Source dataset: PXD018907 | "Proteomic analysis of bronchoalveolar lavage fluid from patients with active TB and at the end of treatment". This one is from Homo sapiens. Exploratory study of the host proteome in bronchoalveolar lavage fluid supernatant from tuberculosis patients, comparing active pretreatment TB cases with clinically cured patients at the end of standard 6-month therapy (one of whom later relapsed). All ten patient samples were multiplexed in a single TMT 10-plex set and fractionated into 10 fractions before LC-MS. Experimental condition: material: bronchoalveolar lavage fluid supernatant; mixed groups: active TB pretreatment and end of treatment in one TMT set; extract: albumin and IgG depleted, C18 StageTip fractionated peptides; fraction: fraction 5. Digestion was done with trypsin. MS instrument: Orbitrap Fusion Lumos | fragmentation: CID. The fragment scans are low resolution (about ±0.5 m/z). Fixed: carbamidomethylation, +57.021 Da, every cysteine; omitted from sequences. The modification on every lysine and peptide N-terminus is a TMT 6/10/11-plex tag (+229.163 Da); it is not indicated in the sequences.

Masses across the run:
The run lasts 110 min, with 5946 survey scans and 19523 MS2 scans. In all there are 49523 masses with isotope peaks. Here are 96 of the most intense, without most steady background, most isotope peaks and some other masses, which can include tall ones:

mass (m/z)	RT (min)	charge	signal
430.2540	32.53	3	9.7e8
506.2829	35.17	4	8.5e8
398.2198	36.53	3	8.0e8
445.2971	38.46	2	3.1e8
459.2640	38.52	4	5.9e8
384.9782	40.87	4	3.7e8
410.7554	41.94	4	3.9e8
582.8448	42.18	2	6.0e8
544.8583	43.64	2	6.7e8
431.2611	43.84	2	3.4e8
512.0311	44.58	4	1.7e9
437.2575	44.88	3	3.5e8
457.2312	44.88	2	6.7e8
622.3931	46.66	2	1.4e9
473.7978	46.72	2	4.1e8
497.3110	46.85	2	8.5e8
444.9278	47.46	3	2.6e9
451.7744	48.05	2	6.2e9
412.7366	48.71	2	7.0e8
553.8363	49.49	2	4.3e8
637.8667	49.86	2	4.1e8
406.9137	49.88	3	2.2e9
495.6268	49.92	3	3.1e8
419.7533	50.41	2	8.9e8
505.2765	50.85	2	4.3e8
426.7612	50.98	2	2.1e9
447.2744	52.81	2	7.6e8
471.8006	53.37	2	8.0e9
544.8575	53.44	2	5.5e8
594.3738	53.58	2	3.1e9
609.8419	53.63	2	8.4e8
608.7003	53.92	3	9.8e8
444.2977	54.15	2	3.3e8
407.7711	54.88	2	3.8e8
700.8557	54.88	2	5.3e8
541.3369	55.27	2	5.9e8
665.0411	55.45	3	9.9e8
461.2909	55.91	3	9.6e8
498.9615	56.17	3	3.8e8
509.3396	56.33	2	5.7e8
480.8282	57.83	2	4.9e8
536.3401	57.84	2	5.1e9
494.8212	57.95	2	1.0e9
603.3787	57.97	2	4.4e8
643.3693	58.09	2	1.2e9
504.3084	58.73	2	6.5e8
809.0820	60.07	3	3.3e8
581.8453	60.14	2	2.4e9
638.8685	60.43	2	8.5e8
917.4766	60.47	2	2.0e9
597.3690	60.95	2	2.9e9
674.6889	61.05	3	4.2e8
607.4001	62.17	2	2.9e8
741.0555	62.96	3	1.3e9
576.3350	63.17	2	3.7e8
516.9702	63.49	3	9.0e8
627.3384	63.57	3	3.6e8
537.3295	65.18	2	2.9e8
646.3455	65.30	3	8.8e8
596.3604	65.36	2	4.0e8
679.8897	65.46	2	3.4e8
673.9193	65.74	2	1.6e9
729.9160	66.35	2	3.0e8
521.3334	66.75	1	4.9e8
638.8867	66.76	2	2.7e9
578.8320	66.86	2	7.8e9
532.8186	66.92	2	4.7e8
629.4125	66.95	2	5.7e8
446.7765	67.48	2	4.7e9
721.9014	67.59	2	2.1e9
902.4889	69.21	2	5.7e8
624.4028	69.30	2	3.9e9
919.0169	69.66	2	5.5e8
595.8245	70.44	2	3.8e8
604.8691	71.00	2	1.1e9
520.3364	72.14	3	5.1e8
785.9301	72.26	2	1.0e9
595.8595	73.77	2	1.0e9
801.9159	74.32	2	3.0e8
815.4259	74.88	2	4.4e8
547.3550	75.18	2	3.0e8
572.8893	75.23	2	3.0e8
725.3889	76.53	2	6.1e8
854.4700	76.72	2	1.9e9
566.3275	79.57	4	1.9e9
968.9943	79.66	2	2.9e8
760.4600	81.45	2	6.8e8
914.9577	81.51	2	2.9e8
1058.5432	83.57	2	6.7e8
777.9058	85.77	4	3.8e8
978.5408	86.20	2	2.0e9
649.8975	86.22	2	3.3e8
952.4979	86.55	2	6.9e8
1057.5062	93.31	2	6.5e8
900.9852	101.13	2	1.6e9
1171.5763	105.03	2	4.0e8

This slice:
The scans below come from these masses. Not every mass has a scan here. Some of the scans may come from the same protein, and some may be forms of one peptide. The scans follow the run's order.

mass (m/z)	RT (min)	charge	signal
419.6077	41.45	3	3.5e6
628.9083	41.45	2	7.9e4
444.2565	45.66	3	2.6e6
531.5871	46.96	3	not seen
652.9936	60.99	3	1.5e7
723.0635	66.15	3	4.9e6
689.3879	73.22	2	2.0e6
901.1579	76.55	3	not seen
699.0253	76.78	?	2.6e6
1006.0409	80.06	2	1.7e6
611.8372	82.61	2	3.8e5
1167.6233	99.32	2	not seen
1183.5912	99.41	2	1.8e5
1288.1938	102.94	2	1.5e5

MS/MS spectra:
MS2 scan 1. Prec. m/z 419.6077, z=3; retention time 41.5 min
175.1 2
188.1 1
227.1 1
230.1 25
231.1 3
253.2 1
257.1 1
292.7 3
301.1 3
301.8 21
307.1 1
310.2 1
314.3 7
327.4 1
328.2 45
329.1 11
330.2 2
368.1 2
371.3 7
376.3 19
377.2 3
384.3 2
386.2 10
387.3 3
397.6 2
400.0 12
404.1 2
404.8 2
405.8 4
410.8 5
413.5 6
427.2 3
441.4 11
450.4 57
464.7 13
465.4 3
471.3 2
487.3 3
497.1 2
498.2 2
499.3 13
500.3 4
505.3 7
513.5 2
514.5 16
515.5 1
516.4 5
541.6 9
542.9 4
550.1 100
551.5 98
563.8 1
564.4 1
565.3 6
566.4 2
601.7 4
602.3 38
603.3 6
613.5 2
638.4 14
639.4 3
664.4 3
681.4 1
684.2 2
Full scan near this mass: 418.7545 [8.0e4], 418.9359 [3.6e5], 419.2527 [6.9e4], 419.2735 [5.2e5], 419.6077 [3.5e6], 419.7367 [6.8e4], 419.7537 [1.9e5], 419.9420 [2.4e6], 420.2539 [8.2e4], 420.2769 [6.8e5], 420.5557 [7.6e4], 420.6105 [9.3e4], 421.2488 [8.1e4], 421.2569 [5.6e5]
What each peak is: 301.8 y3(2+), 328.2 b4(2+), 376.3 y1, 377.2 y1+i, 386.2 b2, 387.3 b2+i, 441.4 b6(2+), 464.7 y6(2+), 471.3 a3, 487.3 y2-H2O, 499.3 b3, 500.3 b3+i, 505.3 y2, 602.3 y3, 603.3 y3+i, 638.4 b4-NH3, 639.4 b4-NH3+i
Shortlist: {"VGLRPEK": "secure, 99%"}
Protein: Macrophage mannose receptor 1 (MRC1, P22897)

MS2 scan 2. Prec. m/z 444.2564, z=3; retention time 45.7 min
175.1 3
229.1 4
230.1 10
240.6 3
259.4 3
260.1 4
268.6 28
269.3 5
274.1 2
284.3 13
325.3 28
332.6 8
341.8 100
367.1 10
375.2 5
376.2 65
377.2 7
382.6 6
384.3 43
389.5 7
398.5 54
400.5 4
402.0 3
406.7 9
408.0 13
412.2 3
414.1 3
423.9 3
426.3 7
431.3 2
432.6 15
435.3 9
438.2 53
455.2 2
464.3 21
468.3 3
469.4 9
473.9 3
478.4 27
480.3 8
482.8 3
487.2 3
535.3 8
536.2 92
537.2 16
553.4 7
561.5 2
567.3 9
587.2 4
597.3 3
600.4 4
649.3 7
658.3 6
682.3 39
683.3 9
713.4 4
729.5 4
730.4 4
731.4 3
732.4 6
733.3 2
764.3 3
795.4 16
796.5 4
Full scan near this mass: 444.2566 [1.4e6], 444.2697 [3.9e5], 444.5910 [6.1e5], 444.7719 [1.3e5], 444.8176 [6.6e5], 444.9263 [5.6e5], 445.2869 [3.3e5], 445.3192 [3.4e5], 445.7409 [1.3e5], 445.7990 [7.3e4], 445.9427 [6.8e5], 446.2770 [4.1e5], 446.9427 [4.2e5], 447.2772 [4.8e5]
What each peak is: 268.6 y2(2+), 284.3 b3(2+), 325.3 y3(2+), 332.6 b4-H2O(2+), 341.8 b4(2+), 367.1 b1, 376.2 y1, 377.2 y1+i, 398.5 b5(2+), 426.3 y5(2+), 438.2 precursor-H2O(3+), 469.4 b6-H2O(2+), 478.4 b6(2+), 480.3 b2, 482.8 y6(2+), 536.2 y2, 537.2 y2+i, 567.3 b3, 649.3 y3, 682.3 b4, 683.3 b4+i, 764.3 y4, 795.4 b5, 796.5 b5+i
Shortlist: {"HLSDLCK": "secure, 99%"}
Protein: Immunoglobulin J chain (JCHAIN, P01591)

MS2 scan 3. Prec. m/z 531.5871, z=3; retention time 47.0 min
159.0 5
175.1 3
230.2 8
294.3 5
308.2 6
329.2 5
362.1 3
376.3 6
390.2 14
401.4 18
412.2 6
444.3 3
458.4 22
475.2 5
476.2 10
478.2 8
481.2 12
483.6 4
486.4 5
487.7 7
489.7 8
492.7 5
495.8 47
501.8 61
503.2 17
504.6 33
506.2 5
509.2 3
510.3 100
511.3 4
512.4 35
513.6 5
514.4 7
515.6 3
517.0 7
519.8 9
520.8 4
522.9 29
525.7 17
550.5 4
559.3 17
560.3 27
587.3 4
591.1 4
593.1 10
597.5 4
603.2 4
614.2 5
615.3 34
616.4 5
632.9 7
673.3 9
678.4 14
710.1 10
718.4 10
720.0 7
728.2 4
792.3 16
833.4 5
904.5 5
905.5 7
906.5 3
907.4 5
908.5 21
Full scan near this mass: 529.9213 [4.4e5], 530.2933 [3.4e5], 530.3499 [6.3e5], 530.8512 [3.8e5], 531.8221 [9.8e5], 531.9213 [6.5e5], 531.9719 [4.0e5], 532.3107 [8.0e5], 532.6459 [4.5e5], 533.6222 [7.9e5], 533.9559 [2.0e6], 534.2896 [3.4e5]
What each peak is: 159.0 immonium W, 175.1 y1, 329.2 y3, 401.4 b4(2+), 458.4 b5(2+), 476.2 y4, 478.2 b2, 481.2 y8-NH3(2+) or y8-H2O(2+), 489.7 y8(2+), 501.8 b6(2+), 525.7 precursor-H2O(3+), 559.3 b7(2+), 587.3 a3, 591.1 y5, 615.3 b3, 616.4 b3+i, 632.9 b8(2+), 678.4 y6, 710.1 b10(2+), 792.3 y7
Shortlist: {"FTHWNSDM[Oxidation]PGR": "secure, 99%"}
Protein: Macrophage mannose receptor 1 (MRC1, P22897)

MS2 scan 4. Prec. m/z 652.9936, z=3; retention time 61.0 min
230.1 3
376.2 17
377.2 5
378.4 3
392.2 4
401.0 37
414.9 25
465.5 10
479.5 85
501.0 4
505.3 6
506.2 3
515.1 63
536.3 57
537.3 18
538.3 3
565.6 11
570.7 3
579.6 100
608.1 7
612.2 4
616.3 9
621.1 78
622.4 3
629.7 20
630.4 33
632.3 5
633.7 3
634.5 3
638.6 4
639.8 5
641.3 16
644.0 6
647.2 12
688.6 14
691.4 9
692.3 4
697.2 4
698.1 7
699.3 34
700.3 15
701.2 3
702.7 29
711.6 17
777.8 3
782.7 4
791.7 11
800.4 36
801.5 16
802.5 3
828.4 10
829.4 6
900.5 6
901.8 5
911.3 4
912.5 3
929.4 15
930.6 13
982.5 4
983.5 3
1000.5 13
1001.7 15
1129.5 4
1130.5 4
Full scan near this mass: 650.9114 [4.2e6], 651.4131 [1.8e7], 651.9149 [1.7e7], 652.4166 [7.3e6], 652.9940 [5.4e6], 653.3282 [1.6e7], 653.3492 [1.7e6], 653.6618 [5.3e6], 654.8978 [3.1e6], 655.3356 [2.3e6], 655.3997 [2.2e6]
What each peak is: 376.2 y1, 401.0 y4(2+), 414.9 b4(2+), 465.5 y5(2+), 479.5 b5(2+), 501.0 y6(2+), 505.3 b2, 515.1 b6(2+), 536.3 y2, 537.3 y2+i, 565.6 y7(2+), 579.6 b7(2+), 629.7 b8(2+), 633.7 y8(2+), 647.2 precursor-H2O(3+), 691.4 b3, 692.3 b3+i, 699.3 y3, 700.3 y3+i, 711.6 b9(2+), 791.7 b10(2+), 800.4 y4, 801.5 y4+i, 828.4 b4, 829.4 b4+i, 929.4 y5, 1000.5 y6, 1129.5 y7
Shortlist: {"FQWHEAETYCK": "secure, 99%"}
Protein: Macrophage mannose receptor 1 (MRC1, P22897)

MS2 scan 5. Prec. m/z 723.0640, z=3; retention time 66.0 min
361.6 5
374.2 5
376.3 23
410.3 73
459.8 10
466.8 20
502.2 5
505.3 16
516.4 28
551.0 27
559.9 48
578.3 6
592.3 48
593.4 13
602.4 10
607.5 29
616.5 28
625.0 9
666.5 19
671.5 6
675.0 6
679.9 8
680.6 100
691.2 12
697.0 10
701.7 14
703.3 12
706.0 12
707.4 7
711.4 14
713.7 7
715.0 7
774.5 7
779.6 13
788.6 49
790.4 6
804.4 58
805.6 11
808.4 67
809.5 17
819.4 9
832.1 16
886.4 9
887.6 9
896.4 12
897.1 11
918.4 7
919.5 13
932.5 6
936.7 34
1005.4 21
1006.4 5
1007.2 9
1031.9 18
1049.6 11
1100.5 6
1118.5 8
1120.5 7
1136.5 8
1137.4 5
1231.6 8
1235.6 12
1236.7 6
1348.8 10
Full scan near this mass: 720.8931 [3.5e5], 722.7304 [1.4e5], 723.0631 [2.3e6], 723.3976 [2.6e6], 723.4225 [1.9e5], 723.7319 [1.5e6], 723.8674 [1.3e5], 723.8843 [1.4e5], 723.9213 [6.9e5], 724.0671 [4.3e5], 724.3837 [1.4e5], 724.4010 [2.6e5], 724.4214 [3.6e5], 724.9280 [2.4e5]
What each peak is: 376.3 y1, 410.3 b5(2+), 466.8 b6(2+), 505.3 y2, 516.4 b7(2+) or y7-H2O(2+), 551.0 b8-H2O(2+), 559.9 b8(2+), 592.3 y3, 593.4 y3+i, 607.5 b9-H2O(2+), 616.5 b9(2+), 671.5 b10-H2O(2+), 675.0 y10(2+), 680.6 b10(2+), 703.3 y4-H2O, 715.0 b11-H2O(2+), 779.6 b12-H2O(2+), 788.6 b12(2+), 790.4 y5-H2O, 808.4 y5, 809.5 y5+i, 819.4 b5, 832.1 b13(2+), 887.6 b14-H2O(2+), 896.4 b14(2+), 918.4 y6-H2O, 919.5 y6-NH3, 932.5 b6, 936.7 y6, 1049.6 y7, 1100.5 b8-H2O, 1118.5 b8, 1136.5 y8, 1137.4 y8+i, 1231.6 b9, 1235.6 y9, 1236.7 y9+i, 1348.8 y10
Shortlist: {"RNFGDLVSIQSESEK": "secure, 99%"}
Protein: Macrophage mannose receptor 1 (MRC1, P22897)

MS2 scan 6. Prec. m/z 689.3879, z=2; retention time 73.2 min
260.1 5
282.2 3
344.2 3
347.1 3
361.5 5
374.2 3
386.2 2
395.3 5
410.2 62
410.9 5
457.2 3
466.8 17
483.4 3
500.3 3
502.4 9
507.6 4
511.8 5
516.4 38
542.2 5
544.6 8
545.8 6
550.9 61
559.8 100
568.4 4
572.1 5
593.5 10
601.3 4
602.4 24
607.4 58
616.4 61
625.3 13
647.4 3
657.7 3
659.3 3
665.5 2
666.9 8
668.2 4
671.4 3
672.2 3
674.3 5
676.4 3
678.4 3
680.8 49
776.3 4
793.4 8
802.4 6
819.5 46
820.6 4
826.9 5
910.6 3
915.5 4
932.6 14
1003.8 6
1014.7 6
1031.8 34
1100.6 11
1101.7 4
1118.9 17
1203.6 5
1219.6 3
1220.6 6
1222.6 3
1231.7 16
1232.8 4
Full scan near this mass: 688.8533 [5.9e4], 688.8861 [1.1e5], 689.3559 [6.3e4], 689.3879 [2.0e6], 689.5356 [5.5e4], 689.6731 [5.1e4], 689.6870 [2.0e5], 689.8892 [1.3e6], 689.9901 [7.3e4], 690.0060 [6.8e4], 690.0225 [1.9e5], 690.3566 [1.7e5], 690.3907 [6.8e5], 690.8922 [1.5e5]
Relative to scan 5, this peptide measures about 789.41 Da lighter. Shared peaks include that scan's b5, b5(2+), b6, b6(2+), b8, b9 and b9(2+). Shifted by that mass: scan 5's y7 to 260.1 (y2 here), y8 to 347.1 (y3 here).
What each peak is: 260.1 y2, 347.1 y3, 410.2 b5(2+), 466.8 b6(2+), 483.4 b2-NH3, 516.4 b7(2+), 559.8 y5 or b8(2+), 616.4 b9(2+), 647.4 b3, 680.8 precursor-H2O(2+), 819.5 b5, 820.6 b5+i, 932.6 b6, 1003.8 a7, 1014.7 b7-NH3, 1031.8 b7, 1100.6 b8-H2O, 1118.9 b8, 1231.7 b9, 1232.8 b9+i
Shortlist: {"RNFGDLVSIQ": "secure, 99%"}
Protein: Macrophage mannose receptor 1 (MRC1, P22897)

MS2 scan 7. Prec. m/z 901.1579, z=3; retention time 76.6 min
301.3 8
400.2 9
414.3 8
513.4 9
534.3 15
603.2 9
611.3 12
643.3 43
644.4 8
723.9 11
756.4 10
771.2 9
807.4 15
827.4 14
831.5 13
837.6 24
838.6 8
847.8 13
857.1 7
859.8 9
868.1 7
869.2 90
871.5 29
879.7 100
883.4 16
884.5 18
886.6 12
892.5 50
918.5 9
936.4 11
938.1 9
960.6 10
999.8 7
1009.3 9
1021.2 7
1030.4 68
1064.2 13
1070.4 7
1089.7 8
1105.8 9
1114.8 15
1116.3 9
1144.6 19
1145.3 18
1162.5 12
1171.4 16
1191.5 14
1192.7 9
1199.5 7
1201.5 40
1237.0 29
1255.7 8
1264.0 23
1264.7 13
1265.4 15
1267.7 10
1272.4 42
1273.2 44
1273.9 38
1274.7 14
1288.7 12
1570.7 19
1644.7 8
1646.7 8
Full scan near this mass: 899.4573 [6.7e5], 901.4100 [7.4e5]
What each peak is: 301.3 b1, 414.3 b2, 643.3 b5, 644.4 b5+i, 723.9 y9(2+), 756.4 b6, 807.4 b12(2+), 827.4 b7, 831.5 y6, 871.5 b13(2+), 936.4 b14(2+), 938.1 y13(2+), 960.6 y7, 1021.2 y15-H2O(2+), 1030.4 y15(2+), 1064.2 b16(2+), 1089.7 y8, 1105.8 b17-H2O(2+), 1114.8 b17(2+), 1116.3 y17(2+), 1144.6 y18(2+), 1171.4 b18(2+), 1201.5 y19(2+), 1255.7 b11
Shortlist: {"ALGGDLASINNKEEQQTIWR": "secure, 99%"}
Protein: Macrophage mannose receptor 1 (MRC1, P22897)

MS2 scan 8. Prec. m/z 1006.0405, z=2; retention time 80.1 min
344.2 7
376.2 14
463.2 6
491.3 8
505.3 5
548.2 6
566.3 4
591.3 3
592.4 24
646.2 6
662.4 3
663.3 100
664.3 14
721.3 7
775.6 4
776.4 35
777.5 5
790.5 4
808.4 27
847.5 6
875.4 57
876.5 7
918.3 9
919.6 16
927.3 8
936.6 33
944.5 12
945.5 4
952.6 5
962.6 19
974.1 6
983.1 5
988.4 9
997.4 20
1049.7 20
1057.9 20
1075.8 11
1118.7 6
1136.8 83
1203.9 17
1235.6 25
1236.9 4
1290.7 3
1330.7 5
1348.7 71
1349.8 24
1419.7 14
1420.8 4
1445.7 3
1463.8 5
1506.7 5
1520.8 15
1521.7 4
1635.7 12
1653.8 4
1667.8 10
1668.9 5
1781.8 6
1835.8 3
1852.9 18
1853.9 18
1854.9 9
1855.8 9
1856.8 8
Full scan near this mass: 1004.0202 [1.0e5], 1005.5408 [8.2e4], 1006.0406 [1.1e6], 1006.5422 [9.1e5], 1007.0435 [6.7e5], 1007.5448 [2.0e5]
Compared with scan 5, this peptide measures about 156.10 Da lighter. The peaks in common include that scan's y2, y3, y5, y6, y7, y8, y9 and y10. Moved by the same mass: scan 5's b5 to 663.3 (b4 here), b6 to 776.4 (b5 here), b8 to 962.6 (b7 here).
What each peak is: 344.2 b1, 376.2 y1, 463.2 a2, 491.3 b2, 505.3 y2, 548.2 b3, 592.4 y3, 646.2 b4-NH3, 663.3 b4, 664.3 b4+i, 721.3 y4, 776.4 b5, 777.5 b5+i, 790.5 y5-H2O, 808.4 y5, 847.5 a6, 875.4 b6, 876.5 b6+i, 936.6 y6, 944.5 b7-H2O, 962.6 b7, 1049.7 y7, 1118.7 y8-H2O, 1136.8 y8, 1235.6 y9, 1290.7 b10, 1330.7 y10-H2O, 1348.7 y10, 1349.8 y10+i, 1419.7 b11, 1420.8 b11+i, 1445.7 y11-H2O, 1463.8 y11, 1506.7 b12, 1520.8 y12, 1521.7 y12+i, 1635.7 b13, 1667.8 y13, 1668.9 y13+i
Shortlist: {"NFGDLVSIQSESEK": "secure, 99%"}
Protein: Macrophage mannose receptor 1 (MRC1, P22897)

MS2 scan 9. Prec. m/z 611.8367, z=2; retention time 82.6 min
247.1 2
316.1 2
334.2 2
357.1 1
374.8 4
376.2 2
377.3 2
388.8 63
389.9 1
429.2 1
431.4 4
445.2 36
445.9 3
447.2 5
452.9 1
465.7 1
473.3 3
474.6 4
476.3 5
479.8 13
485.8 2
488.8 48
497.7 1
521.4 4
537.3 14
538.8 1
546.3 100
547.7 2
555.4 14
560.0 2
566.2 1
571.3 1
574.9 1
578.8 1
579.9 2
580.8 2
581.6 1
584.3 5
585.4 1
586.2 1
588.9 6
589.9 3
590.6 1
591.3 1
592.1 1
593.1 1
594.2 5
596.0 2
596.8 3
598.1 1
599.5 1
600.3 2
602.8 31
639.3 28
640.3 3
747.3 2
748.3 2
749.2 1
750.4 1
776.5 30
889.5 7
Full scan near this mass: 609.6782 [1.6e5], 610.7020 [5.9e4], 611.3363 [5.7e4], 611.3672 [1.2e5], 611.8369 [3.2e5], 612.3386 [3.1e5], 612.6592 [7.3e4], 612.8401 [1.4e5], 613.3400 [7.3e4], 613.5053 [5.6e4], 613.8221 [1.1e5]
What each peak is: 316.1 y3-H2O, 388.8 b4(2+), 445.2 b5(2+), 447.2 y4, 476.3 b2, 479.8 b6-H2O(2+), 488.8 b6(2+), 537.3 b7-H2O(2+), 546.3 b7(2+), 584.3 y5, 585.4 y5+i, 602.8 precursor-H2O(2+), 639.3 b3, 640.3 b3+i, 776.5 b4, 889.5 b5
Shortlist: {"FVYHLSDL": "secure, 99%"}
Protein: Immunoglobulin J chain (JCHAIN, P01591)

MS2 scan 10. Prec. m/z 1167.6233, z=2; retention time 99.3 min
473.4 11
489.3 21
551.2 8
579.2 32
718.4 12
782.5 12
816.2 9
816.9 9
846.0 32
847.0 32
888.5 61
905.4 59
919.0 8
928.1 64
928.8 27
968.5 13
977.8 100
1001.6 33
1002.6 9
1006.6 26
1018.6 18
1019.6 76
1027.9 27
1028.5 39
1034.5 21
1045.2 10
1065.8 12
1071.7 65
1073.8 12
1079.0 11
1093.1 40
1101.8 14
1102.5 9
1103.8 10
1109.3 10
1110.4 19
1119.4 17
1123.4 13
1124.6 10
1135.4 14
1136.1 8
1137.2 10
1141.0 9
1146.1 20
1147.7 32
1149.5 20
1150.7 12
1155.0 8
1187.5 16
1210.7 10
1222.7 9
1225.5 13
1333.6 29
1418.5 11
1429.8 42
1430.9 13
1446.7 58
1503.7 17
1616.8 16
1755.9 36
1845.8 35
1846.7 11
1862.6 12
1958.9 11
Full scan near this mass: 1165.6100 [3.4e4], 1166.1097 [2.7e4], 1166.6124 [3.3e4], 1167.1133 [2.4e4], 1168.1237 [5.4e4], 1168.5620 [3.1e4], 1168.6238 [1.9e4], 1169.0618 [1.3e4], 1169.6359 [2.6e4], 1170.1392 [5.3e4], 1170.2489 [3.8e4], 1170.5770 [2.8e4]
What each peak is: 489.3 y2, 551.2 a3, 579.2 b3, 718.4 y4, 888.5 y6, 905.4 b6, 1001.6 y7, 1002.6 y7+i, 1034.5 b7, 1147.7 b8, 1187.5 y8, 1333.6 b9, 1429.8 y10, 1430.9 y10+i, 1446.7 b10, 1503.7 b11, 1616.8 b12, 1755.9 y13, 1845.8 b14, 1846.7 b14+i, 1958.9 b15
Shortlist: {"GYEPNDELWIGLNDIK": "secure, 99%"}
Protein: Macrophage mannose receptor 1 (MRC1, P22897)

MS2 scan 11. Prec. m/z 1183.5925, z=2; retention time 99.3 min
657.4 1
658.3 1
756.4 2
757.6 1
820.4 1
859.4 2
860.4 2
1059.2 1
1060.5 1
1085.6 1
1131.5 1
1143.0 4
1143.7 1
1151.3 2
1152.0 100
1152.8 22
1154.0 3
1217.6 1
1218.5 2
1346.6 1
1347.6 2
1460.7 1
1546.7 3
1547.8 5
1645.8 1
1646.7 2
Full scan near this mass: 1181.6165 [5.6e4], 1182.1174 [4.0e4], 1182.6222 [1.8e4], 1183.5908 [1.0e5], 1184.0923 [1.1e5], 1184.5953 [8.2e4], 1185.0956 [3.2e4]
What each peak is: 820.4 b6, 859.4 y7, 1131.5 b9-H2O, 1218.5 b10-H2O, 1546.7 y14
Shortlist: {"M[Oxidation]GSSLVSIESAAESSFLSYR": "probable, 90%"}
Protein: Macrophage mannose receptor 1 (MRC1, P22897)

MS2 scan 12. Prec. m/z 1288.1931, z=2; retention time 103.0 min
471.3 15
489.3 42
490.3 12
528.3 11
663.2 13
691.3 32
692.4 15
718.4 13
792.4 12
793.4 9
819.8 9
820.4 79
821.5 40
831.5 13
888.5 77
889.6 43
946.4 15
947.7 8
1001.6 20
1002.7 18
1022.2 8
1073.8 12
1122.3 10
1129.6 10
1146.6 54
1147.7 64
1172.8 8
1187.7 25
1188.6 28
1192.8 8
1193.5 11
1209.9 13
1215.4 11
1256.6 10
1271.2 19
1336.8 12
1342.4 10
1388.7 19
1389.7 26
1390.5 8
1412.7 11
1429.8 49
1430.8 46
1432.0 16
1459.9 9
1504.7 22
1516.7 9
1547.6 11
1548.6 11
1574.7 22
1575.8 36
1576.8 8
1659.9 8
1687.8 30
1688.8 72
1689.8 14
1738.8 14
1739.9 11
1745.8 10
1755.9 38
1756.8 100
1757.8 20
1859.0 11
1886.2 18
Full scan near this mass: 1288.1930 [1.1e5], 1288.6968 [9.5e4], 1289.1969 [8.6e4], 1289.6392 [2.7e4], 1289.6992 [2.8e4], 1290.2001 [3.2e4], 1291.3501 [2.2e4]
Relative to scan 10, the neutral mass is about 241.14 Da heavier. Shared peaks include that scan's y2, y4, y6, y7, y8, y10 and y13. Shifted by that mass: scan 10's b3 to 820.4 (b5 here), b6 to 1146.6 (b8 here), b8 to 1388.7 (b10 here), b9 to 1574.7 (b11 here), b10 to 1687.8 (b12 here).
What each peak is: 471.3 b2, 489.3 y2, 490.3 y2+i, 528.3 b3, 691.3 b4, 692.4 b4+i, 718.4 y4, 792.4 a5, 820.4 b5, 821.5 b5+i, 831.5 y5, 888.5 y6, 889.6 y6+i, 1001.6 y7, 1129.6 b8-NH3, 1146.6 b8, 1187.7 y8, 1388.7 b10, 1412.7 y10-NH3, 1429.8 y10, 1430.8 y10+i, 1574.7 b11, 1687.8 b12, 1755.9 y13
Shortlist: {"QLGYEPNDELWIGLNDIK": "secure, 99%"}
Protein: Macrophage mannose receptor 1 (MRC1, P22897)

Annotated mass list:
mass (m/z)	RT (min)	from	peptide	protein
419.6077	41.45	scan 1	VGLRPEK	MRC1
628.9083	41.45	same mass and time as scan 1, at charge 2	VGLRPEK	MRC1
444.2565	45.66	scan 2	HLSDLCK	JCHAIN
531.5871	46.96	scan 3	FTHWNSDM[Oxidation]PGR	MRC1
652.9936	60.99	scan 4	FQWHEAETYCK	MRC1
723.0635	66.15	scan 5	RNFGDLVSIQSESEK	MRC1
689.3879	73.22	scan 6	RNFGDLVSIQ	MRC1
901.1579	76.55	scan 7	ALGGDLASINNKEEQQTIWR	MRC1
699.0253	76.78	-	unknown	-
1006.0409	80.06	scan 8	NFGDLVSIQSESEK	MRC1
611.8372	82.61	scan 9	FVYHLSDL	JCHAIN
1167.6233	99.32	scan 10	GYEPNDELWIGLNDIK	MRC1
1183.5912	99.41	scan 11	M[Oxidation]GSSLVSIESAAESSFLSYR	MRC1
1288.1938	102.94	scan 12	QLGYEPNDELWIGLNDIK	MRC1

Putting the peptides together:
- Scans 1, 3, 4, 5, 6, 7, 8, 10, 11 and 12: 10 peptides of Macrophage mannose receptor 1 (MRC1, P22897). These scans cover residues 413-430, 555-561, 586-596, 682-701, 830-844, 1114-1124 and 1266-1285 of its 1456 residues.
- Scans 2 and 9: 2 peptides of Immunoglobulin J chain (JCHAIN, P01591). These scans cover residues 83-92 of its 159 residues.